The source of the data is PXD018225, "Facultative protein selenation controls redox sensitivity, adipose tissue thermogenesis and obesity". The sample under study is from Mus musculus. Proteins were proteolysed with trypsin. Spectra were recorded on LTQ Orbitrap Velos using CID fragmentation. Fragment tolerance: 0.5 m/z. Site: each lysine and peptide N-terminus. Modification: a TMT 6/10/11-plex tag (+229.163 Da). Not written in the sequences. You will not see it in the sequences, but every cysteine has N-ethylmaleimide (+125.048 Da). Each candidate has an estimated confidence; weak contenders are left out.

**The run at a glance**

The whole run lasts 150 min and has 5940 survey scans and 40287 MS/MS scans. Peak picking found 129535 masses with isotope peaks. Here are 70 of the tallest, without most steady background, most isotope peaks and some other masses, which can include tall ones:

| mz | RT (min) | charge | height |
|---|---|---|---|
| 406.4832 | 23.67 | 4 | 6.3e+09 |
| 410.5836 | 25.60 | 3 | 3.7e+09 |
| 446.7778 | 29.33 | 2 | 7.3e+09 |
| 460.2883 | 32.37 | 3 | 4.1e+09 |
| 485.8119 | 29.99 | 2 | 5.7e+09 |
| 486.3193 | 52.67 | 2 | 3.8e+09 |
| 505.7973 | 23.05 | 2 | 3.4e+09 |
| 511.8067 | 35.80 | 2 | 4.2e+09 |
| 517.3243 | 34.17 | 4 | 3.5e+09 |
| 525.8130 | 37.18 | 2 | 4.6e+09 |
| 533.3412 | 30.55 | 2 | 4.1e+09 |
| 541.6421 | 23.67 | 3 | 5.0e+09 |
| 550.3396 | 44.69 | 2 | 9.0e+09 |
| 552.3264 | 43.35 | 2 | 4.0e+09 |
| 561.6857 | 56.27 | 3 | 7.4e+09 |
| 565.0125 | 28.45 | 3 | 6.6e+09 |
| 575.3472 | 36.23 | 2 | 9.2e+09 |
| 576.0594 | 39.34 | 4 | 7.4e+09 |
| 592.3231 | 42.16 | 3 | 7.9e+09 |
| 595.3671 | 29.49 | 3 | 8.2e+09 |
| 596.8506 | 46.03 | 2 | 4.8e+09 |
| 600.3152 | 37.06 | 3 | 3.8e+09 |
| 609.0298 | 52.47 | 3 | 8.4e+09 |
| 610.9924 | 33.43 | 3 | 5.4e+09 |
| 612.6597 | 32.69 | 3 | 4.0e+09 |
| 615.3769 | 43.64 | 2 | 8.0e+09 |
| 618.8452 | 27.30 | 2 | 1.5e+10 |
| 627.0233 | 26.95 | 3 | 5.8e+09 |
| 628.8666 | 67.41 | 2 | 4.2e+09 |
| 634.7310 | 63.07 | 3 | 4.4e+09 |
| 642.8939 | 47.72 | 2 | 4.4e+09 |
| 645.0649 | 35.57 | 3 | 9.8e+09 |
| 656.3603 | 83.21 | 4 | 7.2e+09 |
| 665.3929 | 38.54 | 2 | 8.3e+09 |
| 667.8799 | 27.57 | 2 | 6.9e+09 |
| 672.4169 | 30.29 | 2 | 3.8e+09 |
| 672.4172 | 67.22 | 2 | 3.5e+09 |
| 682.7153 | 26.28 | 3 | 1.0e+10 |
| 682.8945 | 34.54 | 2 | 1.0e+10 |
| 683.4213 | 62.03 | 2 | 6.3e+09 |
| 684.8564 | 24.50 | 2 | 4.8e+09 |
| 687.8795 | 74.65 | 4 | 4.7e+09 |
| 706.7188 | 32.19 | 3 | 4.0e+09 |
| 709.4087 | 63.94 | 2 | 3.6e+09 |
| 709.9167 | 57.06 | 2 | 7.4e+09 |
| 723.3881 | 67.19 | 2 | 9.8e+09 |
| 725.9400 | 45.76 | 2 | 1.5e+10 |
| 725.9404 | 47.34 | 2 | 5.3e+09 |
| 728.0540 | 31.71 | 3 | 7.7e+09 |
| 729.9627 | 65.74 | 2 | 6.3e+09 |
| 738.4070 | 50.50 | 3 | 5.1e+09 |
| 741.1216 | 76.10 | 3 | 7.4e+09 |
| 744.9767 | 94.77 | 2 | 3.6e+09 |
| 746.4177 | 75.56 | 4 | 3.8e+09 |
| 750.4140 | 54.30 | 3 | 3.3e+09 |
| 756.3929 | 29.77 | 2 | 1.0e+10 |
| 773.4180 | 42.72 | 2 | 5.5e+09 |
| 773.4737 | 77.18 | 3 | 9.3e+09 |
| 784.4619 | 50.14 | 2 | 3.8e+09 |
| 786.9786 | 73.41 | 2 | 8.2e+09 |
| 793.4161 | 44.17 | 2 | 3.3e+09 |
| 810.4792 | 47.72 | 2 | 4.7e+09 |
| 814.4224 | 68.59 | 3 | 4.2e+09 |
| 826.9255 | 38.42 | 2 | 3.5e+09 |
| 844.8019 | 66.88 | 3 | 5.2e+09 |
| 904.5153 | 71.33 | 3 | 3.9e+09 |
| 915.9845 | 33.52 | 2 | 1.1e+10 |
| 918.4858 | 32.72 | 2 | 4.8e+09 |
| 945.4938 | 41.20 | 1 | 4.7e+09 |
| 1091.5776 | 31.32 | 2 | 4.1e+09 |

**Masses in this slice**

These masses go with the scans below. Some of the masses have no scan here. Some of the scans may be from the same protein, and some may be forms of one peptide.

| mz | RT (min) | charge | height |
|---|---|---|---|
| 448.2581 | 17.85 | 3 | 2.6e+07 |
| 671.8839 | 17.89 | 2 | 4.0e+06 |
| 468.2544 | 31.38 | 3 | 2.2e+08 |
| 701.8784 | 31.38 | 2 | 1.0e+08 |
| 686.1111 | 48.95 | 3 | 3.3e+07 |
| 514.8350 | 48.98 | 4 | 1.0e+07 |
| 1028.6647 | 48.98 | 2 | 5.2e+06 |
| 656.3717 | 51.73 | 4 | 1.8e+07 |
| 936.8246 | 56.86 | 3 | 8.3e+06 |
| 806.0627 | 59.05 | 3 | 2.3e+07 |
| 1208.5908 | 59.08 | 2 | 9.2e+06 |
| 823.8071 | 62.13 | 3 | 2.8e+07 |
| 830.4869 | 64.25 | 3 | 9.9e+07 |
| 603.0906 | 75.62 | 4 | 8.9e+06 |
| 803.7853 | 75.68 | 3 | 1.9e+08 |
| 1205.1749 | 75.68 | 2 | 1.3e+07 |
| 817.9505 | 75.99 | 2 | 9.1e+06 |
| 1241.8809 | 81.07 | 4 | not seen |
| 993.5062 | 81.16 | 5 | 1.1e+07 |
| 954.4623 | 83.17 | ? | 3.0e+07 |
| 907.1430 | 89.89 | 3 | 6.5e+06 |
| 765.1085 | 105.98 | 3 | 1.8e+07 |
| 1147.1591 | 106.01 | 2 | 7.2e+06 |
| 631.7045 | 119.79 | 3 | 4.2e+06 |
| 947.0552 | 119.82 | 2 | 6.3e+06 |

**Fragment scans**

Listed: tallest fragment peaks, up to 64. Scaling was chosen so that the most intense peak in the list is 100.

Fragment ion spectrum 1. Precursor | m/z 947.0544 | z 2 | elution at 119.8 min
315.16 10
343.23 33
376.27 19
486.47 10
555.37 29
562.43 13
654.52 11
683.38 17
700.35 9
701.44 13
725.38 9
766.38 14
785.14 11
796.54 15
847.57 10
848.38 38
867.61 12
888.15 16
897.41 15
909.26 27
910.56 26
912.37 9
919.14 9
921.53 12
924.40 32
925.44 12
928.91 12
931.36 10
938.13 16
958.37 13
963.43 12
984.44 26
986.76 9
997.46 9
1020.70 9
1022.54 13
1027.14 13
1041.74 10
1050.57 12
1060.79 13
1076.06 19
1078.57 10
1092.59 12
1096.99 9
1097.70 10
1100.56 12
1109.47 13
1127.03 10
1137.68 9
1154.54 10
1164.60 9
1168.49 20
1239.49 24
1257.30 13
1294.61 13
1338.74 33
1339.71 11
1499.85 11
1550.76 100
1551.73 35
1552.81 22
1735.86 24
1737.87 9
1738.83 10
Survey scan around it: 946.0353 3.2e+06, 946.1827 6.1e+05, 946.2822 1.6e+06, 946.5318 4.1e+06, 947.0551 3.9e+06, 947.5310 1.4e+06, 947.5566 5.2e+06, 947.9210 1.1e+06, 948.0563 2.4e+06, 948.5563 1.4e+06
Annotated peaks:
| m/z | ion |
|---|---|
| 315.16 | a1 |
| 343.23 | b1 |
| 376.27 | y1 |
| 555.37 | b3 |
| 562.43 | y3 |
| 654.52 | b4 |
| 725.38 | b5 |
| 766.38 | y5 |
| 796.54 | b6 |
| 897.41 | y6 |
| 938.13 | p-H2O++ |
| 984.44 | y7 |
| 1097.70 | y8 |
| 1109.47 | b9-H2O |
| 1168.49 | y9 |
| 1239.49 | y10 |
| 1338.74 | y11 |
| 1339.71 | y11 isotope |
| 1499.85 | b13-H2O |
| 1550.76 | y13 |
| 1551.73 | y13 isotope |
Putative peptide: IPDVAALSMGFSVK (prob. 0.99)

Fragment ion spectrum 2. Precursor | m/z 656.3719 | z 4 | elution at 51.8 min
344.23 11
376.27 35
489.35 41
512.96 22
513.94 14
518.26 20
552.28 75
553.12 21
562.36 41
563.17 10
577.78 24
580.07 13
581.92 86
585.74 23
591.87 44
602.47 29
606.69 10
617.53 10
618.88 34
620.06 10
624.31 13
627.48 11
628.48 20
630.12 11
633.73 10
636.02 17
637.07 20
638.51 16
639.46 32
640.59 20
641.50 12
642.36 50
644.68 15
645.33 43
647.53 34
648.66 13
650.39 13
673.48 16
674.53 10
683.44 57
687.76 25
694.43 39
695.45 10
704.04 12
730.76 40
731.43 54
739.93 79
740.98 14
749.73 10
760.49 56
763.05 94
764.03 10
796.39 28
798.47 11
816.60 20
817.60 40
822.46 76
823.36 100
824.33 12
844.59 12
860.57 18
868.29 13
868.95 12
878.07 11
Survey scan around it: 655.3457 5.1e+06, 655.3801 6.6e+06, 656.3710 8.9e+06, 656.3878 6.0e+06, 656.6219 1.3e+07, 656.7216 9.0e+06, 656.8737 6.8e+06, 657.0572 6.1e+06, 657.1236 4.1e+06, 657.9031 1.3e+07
Annotated peaks:
| m/z | ion |
|---|---|
| 376.27 | y1 |
| 552.28 | b8++ |
| 562.36 | y2 |
| 563.17 | y2 isotope |
| 639.46 | y6++ or b4-H2O |
| 673.48 | b10++ or y3-H2O |
| 730.76 | b11++ |
| 760.49 | y8++ |
Putative peptide: GRLTVMTDLEDKNEWK (prob. 0.99)

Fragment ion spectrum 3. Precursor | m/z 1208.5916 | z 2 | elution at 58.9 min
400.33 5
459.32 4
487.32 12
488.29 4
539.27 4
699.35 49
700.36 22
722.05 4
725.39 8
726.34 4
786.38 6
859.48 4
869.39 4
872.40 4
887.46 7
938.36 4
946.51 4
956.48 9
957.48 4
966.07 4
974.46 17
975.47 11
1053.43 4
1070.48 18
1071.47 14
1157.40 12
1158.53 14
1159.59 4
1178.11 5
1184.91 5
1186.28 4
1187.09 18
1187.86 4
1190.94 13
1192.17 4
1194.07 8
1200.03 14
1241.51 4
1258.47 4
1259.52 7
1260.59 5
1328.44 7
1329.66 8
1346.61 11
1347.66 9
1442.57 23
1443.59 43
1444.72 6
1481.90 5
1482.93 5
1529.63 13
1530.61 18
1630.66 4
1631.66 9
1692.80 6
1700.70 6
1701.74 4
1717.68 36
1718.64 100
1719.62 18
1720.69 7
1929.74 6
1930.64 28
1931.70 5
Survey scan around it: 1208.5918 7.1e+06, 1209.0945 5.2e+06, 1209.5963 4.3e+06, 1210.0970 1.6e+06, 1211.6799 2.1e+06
Annotated peaks:
| m/z | ion |
|---|---|
| 400.33 | b2 |
| 459.32 | a3 |
| 487.32 | b3 |
| 488.29 | b3 isotope |
| 539.27 | y4 |
| 699.35 | b5 |
| 700.36 | b5 isotope |
| 725.39 | y5 |
| 726.34 | y5 isotope |
| 786.38 | b6 |
| 869.39 | b7-H2O |
| 872.40 | y6 |
| 887.46 | b7 |
| 946.51 | a8 |
| 956.48 | b8-H2O |
| 957.48 | b8-H2O isotope |
| 974.46 | b8 |
| 975.47 | b8 isotope |
| 1070.48 | y8 |
| 1071.47 | b9 |
| 1157.40 | y9 |
| 1158.53 | b10 |
| 1159.59 | b10 isotope |
| 1258.47 | y10 |
| 1259.52 | b11 |
| 1260.59 | b11 isotope |
| 1328.44 | y11-NH3 |
| 1346.61 | b12 |
| 1347.66 | b12 isotope |
| 1442.57 | y12 |
| 1443.59 | b13 |
| 1444.72 | b13 isotope |
| 1529.63 | y13 |
| 1630.66 | y14 |
| 1700.70 | y15-NH3 |
| 1701.74 | y15-NH3 isotope |
| 1717.68 | y15 |
| 1929.74 | y17 |
Putative peptide: LGSPDSTSPSTSPTFWNYSR (prob. 0.99)

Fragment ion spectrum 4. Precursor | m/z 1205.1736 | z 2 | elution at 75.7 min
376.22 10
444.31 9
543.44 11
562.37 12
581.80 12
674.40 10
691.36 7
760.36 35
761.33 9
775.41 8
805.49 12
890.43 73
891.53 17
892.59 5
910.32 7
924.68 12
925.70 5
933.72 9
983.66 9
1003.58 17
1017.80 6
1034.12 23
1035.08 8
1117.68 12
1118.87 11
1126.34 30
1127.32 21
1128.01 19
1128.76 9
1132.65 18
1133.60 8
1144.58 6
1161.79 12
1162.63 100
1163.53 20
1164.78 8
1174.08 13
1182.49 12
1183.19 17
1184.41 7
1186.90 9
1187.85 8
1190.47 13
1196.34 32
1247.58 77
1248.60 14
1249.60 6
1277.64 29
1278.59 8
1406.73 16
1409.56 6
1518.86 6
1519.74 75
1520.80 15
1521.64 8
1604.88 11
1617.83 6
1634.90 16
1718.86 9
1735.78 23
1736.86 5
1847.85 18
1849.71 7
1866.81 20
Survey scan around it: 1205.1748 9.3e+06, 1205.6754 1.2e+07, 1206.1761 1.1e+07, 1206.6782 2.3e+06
Against scan 2, the neutral mass is about 213.13 Da lighter. The peaks in common include scan 2's y1, y2 and y8++.
Annotated peaks:
| m/z | ion |
|---|---|
| 376.22 | y1 |
| 444.31 | b2 |
| 543.44 | b3 |
| 562.37 | y2 |
| 674.40 | b4 |
| 691.36 | y3 |
| 760.36 | y8++ |
| 775.41 | b5 |
| 805.49 | y4 |
| 890.43 | b6 |
| 891.53 | b6 isotope |
| 983.66 | y12++ |
| 1003.58 | b7 |
| 1017.80 | b13++ |
| 1034.12 | y13++ |
| 1132.65 | b8 |
| 1133.60 | b8 isotope |
| 1144.58 | y5-H2O |
| 1162.63 | y5 |
| 1163.53 | y5 isotope |
| 1196.34 | p-H2O++ |
| 1247.58 | b9 |
| 1248.60 | b9 isotope |
| 1277.64 | y6 |
| 1278.59 | y6 isotope |
| 1406.73 | y7 |
| 1519.74 | y8 |
| 1520.80 | y8 isotope |
| 1604.88 | b10 |
| 1617.83 | y9-NH3 |
| 1634.90 | y9 |
| 1718.86 | b11 |
| 1735.78 | y10 |
| 1736.86 | y10 isotope |
| 1847.85 | b12 |
| 1849.71 | y11-NH3 |
| 1866.81 | y11 |
Putative peptide: LTVMTDLEDKNEWK (prob. 0.99)

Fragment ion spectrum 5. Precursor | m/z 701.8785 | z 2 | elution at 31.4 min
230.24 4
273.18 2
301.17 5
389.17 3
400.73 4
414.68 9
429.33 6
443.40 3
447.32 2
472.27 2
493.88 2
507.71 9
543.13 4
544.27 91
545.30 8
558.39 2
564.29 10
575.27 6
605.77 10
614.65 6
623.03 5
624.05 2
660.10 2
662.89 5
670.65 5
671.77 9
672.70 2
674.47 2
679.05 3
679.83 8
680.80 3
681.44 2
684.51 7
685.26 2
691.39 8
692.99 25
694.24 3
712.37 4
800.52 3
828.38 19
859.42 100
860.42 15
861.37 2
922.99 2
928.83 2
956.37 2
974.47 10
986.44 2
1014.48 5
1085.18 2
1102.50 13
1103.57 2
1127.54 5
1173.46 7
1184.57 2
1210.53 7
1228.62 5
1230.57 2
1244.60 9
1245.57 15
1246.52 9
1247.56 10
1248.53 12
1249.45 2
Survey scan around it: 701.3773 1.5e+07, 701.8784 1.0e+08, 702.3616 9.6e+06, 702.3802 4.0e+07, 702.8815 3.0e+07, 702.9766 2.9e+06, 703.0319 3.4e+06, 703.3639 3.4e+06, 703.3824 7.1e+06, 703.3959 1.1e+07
Annotated peaks:
| m/z | ion |
|---|---|
| 273.18 | a1 |
| 301.17 | b1 |
| 389.17 | y3 |
| 414.68 | b5++ |
| 429.33 | b2 |
| 507.71 | b6++ |
| 544.27 | b3 |
| 545.30 | b3 isotope |
| 564.29 | b7++ |
| 575.27 | y4 |
| 605.77 | b8-H2O++ |
| 691.39 | b4 |
| 692.99 | p-H2O++ |
| 712.37 | y5 |
| 828.38 | b5 |
| 859.42 | y6 |
| 860.42 | y6 isotope |
| 956.37 | y7-H2O |
| 974.47 | y7 |
| 986.44 | a6 |
| 1014.48 | b6 |
| 1102.50 | y8 |
| 1103.57 | y8 isotope |
| 1127.54 | b7 |
| 1210.53 | b8-H2O |
| 1228.62 | b8 |
Putative peptide: AQDFHWLTR (prob. 0.99)

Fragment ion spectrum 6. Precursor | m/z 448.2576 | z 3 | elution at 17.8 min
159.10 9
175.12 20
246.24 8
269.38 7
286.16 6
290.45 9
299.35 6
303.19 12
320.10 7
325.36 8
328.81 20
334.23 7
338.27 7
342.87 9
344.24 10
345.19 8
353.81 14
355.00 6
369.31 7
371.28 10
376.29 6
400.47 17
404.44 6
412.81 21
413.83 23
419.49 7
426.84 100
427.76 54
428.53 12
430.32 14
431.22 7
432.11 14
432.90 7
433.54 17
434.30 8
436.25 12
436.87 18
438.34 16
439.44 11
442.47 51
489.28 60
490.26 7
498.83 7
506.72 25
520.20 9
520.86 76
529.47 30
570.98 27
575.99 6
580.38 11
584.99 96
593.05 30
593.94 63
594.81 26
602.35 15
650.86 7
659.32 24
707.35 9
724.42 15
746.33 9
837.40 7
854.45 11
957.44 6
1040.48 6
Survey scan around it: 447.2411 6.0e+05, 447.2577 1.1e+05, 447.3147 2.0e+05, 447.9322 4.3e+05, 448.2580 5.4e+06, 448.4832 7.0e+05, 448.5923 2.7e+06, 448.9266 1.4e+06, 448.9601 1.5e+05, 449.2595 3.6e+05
Annotated peaks:
| m/z | ion |
|---|---|
| 159.10 | imm(W) |
| 175.12 | y1 |
| 286.16 | y2-NH3 |
| 299.35 | b3++ |
| 303.19 | y2 |
| 342.87 | b4++ |
| 371.28 | b5++ |
| 442.47 | p-H2O+++ |
| 489.28 | y3 |
| 490.26 | y3 isotope |
| 520.86 | b7++ |
| 575.99 | b8-H2O++ |
| 580.38 | b3-NH3 |
| 584.99 | b8++ |
| 602.35 | y4 |
| 659.32 | y5 |
| 746.33 | y6 |
| 837.40 | b6-NH3 |
| 854.45 | b6 |
| 957.44 | y8 |
| 1040.48 | b7 |
Putative peptide: RPNSGLWQR (prob. 0.99)

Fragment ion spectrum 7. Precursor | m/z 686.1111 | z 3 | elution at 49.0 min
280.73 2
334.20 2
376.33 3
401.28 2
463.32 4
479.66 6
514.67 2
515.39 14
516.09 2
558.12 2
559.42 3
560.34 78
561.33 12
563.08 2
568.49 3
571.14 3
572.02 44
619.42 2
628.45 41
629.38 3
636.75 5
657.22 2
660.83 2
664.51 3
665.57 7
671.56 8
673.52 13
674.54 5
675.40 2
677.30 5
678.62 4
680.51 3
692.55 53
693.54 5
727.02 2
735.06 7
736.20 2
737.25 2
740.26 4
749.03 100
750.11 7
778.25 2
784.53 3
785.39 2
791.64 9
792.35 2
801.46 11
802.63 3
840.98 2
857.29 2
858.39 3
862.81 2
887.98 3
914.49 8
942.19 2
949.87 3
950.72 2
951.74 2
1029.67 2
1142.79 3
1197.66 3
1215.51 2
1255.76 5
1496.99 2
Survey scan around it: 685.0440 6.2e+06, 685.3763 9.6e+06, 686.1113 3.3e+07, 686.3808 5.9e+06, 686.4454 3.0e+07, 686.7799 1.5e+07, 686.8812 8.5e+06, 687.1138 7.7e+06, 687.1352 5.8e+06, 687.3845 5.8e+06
Annotated peaks:
| m/z | ion |
|---|---|
| 376.33 | y1 |
| 463.32 | y2 |
| 515.39 | b6++ |
| 559.42 | a1 |
| 560.34 | y3 |
| 561.33 | y3 isotope |
| 572.02 | b7++ |
| 628.45 | b8++ |
| 673.52 | y4 |
| 674.54 | y4 isotope |
| 692.55 | b9++ |
| 749.03 | b10++ |
| 784.53 | y5-NH3 |
| 801.46 | y5 |
| 802.63 | y5 isotope |
| 840.98 | b12++ |
| 914.49 | y6 |
| 1029.67 | b6 |
| 1142.79 | b7 |
| 1255.76 | b8 |
| 1496.99 | b10 |
Putative peptide: KVNGTAIIQLPSK (prob. 0.98)

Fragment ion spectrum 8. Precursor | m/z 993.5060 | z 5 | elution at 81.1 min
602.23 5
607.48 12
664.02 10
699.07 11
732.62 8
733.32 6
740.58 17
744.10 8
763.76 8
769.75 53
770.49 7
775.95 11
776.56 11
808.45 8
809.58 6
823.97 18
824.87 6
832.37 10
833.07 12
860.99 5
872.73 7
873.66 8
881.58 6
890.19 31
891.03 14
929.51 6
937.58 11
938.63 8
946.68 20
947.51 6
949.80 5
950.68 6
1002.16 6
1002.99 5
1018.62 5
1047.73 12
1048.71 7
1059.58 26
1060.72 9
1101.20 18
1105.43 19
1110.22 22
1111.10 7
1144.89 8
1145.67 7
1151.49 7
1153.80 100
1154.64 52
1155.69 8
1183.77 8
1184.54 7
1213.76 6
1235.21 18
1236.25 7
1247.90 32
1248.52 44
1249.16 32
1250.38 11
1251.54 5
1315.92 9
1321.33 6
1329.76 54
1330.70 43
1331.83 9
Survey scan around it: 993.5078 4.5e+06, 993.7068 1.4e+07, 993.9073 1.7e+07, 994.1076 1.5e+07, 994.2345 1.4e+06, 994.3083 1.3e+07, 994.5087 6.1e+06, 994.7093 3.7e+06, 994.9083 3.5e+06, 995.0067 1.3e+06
Annotated peaks:
| m/z | ion |
|---|---|
| 602.23 | b3 |
| 607.48 | y8++ |
| 664.02 | y9++ |
| 744.10 | b9++ |
| 769.75 | y18+++ |
| 775.95 | y11++ |
| 808.45 | b10++ |
| 823.97 | y19+++ |
| 890.19 | y13++ |
| 937.58 | b12++ |
| 946.68 | y14++ |
| 1002.16 | b13++ |
| 1047.73 | y16++ |
| 1059.58 | b14++ |
| 1105.43 | y17++ |
| 1110.22 | b15++ |
| 1153.80 | y18++ |
| 1213.76 | y8 |
| 1235.21 | y19++ |
| 1248.52 | b17++ |
| 1329.76 | b18++ |
Putative peptide: DQEPIGEMKEEEEDTFEYPDTTIDLSHLQSQRPLQK (prob. 0.99)

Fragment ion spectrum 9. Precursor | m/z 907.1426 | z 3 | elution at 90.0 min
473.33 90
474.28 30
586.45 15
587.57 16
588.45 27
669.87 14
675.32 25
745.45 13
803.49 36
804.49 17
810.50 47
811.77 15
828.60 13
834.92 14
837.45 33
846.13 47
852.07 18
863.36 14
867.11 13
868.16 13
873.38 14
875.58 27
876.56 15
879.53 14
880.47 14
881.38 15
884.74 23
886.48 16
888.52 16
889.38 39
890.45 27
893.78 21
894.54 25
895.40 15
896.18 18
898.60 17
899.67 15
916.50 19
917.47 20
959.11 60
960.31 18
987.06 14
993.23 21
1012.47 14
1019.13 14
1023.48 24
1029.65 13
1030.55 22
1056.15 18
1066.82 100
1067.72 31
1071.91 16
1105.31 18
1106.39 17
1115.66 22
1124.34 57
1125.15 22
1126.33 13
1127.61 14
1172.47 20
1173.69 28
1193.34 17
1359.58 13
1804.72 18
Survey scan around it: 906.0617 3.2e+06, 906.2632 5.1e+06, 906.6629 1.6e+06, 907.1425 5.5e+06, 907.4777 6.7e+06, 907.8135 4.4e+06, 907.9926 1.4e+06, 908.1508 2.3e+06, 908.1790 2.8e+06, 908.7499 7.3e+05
Annotated peaks:
| m/z | ion |
|---|---|
| 473.33 | y2 |
| 474.28 | y2 isotope |
| 586.45 | b4 |
| 588.45 | y3 |
| 675.32 | y4 |
| 803.49 | y5 |
| 804.49 | y5 isotope |
| 810.50 | b13++ |
| 846.13 | b14++ |
| 889.38 | b7 |
| 890.45 | b7 isotope |
| 898.60 | y6-H2O |
| 916.50 | y6 |
| 959.11 | b16++ |
| 1029.65 | y7 |
| 1066.82 | b18++ |
| 1124.34 | b19++ |
| 1172.47 | b20++ |
Putative peptide: AVSVSTDPSGCNFAILQSDPK (prob. 0.90)

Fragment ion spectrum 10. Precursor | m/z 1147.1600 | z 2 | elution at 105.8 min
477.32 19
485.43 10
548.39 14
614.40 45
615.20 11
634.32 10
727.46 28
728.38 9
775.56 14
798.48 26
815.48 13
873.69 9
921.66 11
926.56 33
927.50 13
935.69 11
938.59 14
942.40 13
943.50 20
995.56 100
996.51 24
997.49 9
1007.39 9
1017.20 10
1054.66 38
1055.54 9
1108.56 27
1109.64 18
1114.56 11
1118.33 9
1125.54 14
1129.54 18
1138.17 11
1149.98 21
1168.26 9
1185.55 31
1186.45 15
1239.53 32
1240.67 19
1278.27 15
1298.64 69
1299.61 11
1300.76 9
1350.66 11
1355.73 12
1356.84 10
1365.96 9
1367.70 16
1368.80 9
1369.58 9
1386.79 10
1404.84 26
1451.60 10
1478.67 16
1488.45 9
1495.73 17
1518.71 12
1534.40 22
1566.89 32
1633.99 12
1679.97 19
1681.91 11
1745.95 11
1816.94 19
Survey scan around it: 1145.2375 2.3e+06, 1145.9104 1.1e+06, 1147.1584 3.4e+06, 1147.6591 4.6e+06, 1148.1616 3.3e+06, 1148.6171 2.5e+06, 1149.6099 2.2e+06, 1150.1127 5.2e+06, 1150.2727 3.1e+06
Annotated peaks:
| m/z | ion |
|---|---|
| 477.32 | y2 |
| 485.43 | b3 |
| 548.39 | y3 |
| 614.40 | b4 |
| 727.46 | b5 |
| 728.38 | b5 isotope |
| 775.56 | y5 |
| 798.48 | b6 |
| 926.56 | b7 |
| 927.50 | b7 isotope |
| 938.59 | y6 |
| 995.56 | y7 |
| 996.51 | y7 isotope |
| 1054.66 | b8 |
| 1055.54 | b8 isotope |
| 1108.56 | y8 |
| 1109.64 | y8 isotope |
| 1138.17 | p-H2O++ |
| 1185.55 | b9 |
| 1186.45 | b9 isotope |
| 1239.53 | y9 |
| 1240.67 | y9 isotope |
| 1298.64 | b10 |
| 1299.61 | b10 isotope |
| 1355.73 | b11 |
| 1356.84 | b11 isotope |
| 1367.70 | y10 |
| 1368.80 | y10 isotope |
| 1495.73 | y11 |
| 1518.71 | b12 |
| 1566.89 | y12 |
| 1679.97 | y13 |
| 1745.95 | b14 |
| 1816.94 | b15 |
Putative peptide: VVGELAQQMIGYNLATK (prob. 0.99)

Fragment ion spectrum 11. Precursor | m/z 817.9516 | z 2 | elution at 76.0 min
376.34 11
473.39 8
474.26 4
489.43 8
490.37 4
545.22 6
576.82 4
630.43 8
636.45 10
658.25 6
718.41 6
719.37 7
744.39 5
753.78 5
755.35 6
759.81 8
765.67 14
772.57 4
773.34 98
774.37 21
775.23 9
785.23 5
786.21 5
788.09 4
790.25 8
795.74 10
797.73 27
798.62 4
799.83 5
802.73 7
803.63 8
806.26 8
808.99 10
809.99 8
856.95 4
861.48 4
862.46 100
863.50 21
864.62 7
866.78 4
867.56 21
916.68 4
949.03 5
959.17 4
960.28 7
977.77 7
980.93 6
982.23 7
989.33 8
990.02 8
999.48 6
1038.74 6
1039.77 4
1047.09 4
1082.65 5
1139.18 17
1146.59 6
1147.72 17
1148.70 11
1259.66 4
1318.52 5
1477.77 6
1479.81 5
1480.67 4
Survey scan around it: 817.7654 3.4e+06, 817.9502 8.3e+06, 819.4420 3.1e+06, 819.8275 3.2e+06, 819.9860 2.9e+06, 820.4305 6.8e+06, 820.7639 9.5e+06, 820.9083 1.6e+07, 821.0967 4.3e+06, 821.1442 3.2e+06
Annotated peaks:
| m/z | ion |
|---|---|
| 376.34 | y1 |
| 489.43 | y2 |
| 545.22 | b2 |
| 630.43 | a3 |
| 636.45 | y3 |
| 658.25 | b3 |
| 755.35 | b4-H2O |
| 765.67 | y4 |
| 773.34 | b4 |
| 774.37 | b4 isotope |
| 808.99 | p-H2O++ |
| 862.46 | y5 |
| 863.50 | y5 isotope |
| 999.48 | b6 |
| 1146.59 | b7 |
| 1259.66 | b8 |
Putative peptide: SCLDPEFLK (prob. 0.99)

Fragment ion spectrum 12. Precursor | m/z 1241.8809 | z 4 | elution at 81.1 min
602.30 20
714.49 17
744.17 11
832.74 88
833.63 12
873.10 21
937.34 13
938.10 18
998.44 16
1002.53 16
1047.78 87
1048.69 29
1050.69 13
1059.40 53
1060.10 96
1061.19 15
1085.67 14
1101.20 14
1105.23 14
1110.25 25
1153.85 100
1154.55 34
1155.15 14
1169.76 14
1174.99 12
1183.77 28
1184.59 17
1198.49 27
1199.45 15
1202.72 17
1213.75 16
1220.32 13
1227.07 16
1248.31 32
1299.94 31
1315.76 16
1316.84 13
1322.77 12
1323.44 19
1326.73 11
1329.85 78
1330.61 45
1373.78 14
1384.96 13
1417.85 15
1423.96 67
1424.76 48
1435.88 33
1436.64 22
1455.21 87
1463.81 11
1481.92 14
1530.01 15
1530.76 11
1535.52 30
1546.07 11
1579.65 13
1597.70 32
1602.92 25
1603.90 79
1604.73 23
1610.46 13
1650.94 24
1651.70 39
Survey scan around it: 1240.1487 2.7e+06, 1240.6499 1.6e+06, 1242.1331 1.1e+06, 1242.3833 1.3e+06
Annotated peaks:
| m/z | ion |
|---|---|
| 602.30 | b3 |
| 714.49 | y4 |
| 744.17 | b9++ |
| 832.74 | y12++ |
| 873.10 | b11++ |
| 998.44 | b7 or y6 |
| 1047.78 | y16++ |
| 1059.40 | b14++ |
| 1085.67 | y7 |
| 1105.23 | y17++ |
| 1110.25 | b15++ |
| 1153.85 | y18++ |
| 1183.77 | b16++ |
| 1213.75 | y8 |
| 1248.31 | b17++ |
| 1299.94 | y20++ |
| 1322.77 | b30+++ or y29+++ |
| 1326.73 | y9 |
| 1329.85 | b18++ |
| 1384.96 | y31+++ |
| 1423.96 | y22++ |
| 1435.88 | b20++ |
| 1463.81 | y10 |
| 1546.07 | y24++ |
| 1610.46 | y25++ |
| 1650.94 | b24++ |
Putative peptide: DQEPIGEMKEEEEDTFEYPDTTIDLSHLQSQRPLQK selected as M+1 (prob. 0.99)

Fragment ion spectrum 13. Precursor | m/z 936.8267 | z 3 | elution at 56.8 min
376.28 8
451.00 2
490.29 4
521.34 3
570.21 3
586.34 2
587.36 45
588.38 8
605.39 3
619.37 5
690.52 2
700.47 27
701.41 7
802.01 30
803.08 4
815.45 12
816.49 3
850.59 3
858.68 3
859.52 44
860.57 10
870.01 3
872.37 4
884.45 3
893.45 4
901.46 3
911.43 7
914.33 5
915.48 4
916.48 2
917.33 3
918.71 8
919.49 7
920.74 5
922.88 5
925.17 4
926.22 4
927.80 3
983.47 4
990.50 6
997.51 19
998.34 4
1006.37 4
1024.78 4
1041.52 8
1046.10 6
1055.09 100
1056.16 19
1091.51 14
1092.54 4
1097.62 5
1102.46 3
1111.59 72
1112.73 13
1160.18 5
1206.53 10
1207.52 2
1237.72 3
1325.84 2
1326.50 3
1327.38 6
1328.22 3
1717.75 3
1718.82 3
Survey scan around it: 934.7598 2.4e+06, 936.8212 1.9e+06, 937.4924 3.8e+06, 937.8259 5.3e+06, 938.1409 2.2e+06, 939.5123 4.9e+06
Annotated peaks:
| m/z | ion |
|---|---|
| 376.28 | y1 |
| 490.29 | y2 |
| 521.34 | b7++ |
| 587.36 | y3 |
| 588.38 | y3 isotope |
| 619.37 | b9++ |
| 700.47 | y4 |
| 701.41 | y4 isotope |
| 802.01 | b12++ |
| 815.45 | y5 |
| 816.49 | y5 isotope |
| 859.52 | b13++ |
| 884.45 | y13++ |
| 911.43 | b6-NH3 |
| 997.51 | b15++ |
| 1041.52 | b7 |
| 1046.10 | b16-H2O++ |
| 1055.09 | b16++ |
| 1091.51 | y7 |
| 1092.54 | y7 isotope |
| 1111.59 | b17++ |
| 1160.18 | b18++ |
| 1206.53 | y8 |
| 1207.52 | y8 isotope |
| 1237.72 | b9 |
| 1717.75 | b13 |
| 1718.82 | b13 isotope |
Putative peptide: TSRPQELPVYSDDFEDLPNK (prob. 0.99)

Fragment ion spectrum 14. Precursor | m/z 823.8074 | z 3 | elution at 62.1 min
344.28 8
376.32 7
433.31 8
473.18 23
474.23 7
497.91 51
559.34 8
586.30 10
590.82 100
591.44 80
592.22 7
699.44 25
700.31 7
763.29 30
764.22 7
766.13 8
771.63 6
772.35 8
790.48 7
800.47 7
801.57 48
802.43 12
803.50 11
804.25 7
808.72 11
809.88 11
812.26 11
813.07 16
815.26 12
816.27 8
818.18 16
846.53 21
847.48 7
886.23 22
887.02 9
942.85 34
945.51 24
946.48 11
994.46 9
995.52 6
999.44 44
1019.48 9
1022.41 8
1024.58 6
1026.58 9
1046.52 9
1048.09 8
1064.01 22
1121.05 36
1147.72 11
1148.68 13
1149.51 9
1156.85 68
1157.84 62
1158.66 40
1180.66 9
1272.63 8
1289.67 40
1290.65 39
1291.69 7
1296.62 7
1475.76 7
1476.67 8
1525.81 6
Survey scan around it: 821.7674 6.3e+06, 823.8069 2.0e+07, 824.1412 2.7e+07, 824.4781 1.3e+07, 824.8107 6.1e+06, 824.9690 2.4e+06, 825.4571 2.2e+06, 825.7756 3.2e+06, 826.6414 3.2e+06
Annotated peaks:
| m/z | ion |
|---|---|
| 344.28 | b1 |
| 376.32 | y1 |
| 433.31 | y2 |
| 473.18 | b2 |
| 474.23 | b2 isotope |
| 497.91 | y5++ |
| 586.30 | b3 |
| 590.82 | y7++ |
| 699.44 | b4 |
| 700.31 | b4 isotope |
| 763.29 | y10++ |
| 790.48 | y3 |
| 812.26 | y11++ |
| 846.53 | b5 |
| 847.48 | b5 isotope |
| 886.23 | y12++ |
| 942.85 | y13++ |
| 945.51 | b6 |
| 946.48 | b6 isotope |
| 999.44 | y14++ |
| 1019.48 | b14++ |
| 1046.52 | b7 |
| 1064.01 | y15++ |
| 1180.66 | y7 |
| 1272.63 | b9-NH3 |
| 1289.67 | b9 |
| 1290.65 | b9 isotope |
| 1475.76 | b11 |
| 1476.67 | b11 isotope |
Putative peptide: NEILFVTQDGEGFKGK (prob. 0.99)

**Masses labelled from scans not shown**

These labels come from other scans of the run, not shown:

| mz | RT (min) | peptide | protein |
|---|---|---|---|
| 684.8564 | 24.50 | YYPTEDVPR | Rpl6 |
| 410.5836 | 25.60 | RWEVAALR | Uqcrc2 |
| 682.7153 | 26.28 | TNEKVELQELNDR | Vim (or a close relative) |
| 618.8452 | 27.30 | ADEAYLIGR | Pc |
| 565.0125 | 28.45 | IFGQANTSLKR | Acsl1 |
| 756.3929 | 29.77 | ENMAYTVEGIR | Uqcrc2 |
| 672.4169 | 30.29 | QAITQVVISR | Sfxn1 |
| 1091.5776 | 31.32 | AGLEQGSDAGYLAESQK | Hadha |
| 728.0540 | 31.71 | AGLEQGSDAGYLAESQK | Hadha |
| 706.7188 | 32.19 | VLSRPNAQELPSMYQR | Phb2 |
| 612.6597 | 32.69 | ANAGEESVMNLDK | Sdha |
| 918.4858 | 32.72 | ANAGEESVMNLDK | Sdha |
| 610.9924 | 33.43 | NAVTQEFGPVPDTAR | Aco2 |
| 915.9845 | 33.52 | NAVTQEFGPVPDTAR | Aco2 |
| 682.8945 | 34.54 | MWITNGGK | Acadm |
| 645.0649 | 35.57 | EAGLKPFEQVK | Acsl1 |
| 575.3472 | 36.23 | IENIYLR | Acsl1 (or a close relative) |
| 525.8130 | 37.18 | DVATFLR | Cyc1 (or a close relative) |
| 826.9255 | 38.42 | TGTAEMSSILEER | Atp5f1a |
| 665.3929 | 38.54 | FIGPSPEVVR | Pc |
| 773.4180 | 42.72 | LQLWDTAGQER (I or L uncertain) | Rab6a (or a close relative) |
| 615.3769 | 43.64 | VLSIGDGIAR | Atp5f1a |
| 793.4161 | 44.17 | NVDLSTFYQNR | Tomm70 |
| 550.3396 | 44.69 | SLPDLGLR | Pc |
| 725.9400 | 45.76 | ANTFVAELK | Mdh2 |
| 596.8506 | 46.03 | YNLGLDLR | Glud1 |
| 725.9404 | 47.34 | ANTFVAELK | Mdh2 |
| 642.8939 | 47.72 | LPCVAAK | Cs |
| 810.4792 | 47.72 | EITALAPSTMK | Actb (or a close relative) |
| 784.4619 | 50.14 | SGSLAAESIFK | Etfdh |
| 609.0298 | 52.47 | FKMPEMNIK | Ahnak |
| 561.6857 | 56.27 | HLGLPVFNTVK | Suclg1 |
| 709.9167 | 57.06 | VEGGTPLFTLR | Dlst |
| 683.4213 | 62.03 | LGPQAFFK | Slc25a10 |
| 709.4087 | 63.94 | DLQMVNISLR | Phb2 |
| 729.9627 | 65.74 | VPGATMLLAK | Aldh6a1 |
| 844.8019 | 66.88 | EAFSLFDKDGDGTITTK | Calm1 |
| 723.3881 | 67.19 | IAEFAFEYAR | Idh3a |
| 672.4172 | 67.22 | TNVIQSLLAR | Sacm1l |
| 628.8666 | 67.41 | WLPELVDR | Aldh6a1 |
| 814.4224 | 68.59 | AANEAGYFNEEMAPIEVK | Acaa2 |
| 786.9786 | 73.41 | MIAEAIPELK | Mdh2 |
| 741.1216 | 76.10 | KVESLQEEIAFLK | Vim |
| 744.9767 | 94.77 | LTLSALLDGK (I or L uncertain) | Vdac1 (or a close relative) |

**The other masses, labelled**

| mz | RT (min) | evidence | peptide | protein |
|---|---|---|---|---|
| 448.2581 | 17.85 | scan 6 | RPNSGLWQR | Mrpl2 |
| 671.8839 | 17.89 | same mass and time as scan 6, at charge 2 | RPNSGLWQR | Mrpl2 |
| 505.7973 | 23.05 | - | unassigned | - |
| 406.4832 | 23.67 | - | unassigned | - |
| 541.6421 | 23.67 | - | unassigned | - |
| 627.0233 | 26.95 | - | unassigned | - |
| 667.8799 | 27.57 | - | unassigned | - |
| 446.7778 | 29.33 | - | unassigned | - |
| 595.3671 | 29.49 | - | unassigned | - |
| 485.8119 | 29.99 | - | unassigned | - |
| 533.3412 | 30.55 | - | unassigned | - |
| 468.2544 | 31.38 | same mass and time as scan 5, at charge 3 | AQDFHWLTR | Hacl1 |
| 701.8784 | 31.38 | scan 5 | AQDFHWLTR | Hacl1 |
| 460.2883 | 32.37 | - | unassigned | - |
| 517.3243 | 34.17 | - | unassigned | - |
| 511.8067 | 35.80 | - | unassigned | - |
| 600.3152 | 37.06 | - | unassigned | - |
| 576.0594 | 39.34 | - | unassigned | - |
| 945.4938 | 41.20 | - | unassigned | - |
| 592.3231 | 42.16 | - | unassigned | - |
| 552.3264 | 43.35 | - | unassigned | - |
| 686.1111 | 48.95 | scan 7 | KVNGTAIIQLPSK | Mrpl2 |
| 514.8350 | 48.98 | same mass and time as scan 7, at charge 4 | KVNGTAIIQLPSK | Mrpl2 |
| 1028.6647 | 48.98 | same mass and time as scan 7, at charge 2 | KVNGTAIIQLPSK | Mrpl2 |
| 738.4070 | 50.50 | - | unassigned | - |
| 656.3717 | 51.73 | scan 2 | GRLTVMTDLEDKNEWK | Lman2 |
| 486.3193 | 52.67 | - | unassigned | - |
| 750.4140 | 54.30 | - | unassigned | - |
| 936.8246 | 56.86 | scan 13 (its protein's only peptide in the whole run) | TSRPQELPVYSDDFEDLPNK | Setd2 (rests on one peptide) |
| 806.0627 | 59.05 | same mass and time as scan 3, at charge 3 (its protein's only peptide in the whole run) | LGSPDSTSPSTSPTFWNYSR | Tmem209 (rests on one peptide) |
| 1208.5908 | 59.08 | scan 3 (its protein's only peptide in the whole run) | LGSPDSTSPSTSPTFWNYSR | Tmem209 (rests on one peptide) |
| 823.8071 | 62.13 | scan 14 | NEILFVTQDGEGFKGK | Ibtk |
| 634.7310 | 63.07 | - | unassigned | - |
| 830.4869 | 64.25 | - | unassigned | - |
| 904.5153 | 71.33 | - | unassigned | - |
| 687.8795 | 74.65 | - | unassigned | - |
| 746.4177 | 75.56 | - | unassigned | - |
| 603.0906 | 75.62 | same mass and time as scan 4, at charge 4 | LTVMTDLEDKNEWK | Lman2 |
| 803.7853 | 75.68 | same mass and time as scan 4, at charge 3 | LTVMTDLEDKNEWK | Lman2 |
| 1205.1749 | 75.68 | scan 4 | LTVMTDLEDKNEWK | Lman2 |
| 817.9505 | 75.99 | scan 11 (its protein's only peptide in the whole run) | SCLDPEFLK | Arhgef17 (rests on one peptide) |
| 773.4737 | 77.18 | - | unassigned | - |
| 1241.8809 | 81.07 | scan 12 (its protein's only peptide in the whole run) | DQEPIGEMKEEEEDTFEYPDTTIDLSHLQSQRPLQK selected as M+1 | Nemf (rests on one peptide) |
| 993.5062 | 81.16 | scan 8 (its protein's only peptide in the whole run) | DQEPIGEMKEEEEDTFEYPDTTIDLSHLQSQRPLQK | Nemf (rests on one peptide) |
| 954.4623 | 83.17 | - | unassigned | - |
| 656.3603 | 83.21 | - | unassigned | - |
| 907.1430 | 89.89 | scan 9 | AVSVSTDPSGCNFAILQSDPK | Ibtk |
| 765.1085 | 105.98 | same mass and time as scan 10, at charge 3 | VVGELAQQMIGYNLATK | Suclg2 |
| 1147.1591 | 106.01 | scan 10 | VVGELAQQMIGYNLATK | Suclg2 |
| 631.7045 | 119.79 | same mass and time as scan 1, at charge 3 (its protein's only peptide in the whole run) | IPDVAALSMGFSVK | Atp6ap2 (rests on one peptide) |
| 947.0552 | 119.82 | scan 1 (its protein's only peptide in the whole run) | IPDVAALSMGFSVK | Atp6ap2 (rests on one peptide) |

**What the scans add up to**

- Scans 2 and 4: 2 peptides of Vesicular integral-membrane protein VIP36 (Lman2, Q9DBH5). These scans cover residues 224-239 of its 358 residues.
- Scans 6 and 7: 2 peptides of Large ribosomal subunit protein uL2m (Mrpl2, Q9D773). These scans cover residues 220-232 and 270-278 of its 306 residues.
- Scans 9 and 14: 2 peptides of Inhibitor of Bruton tyrosine kinase (Ibtk, Q6ZPR6). These scans cover residues 448-463 and 513-533 of its 1352 residues.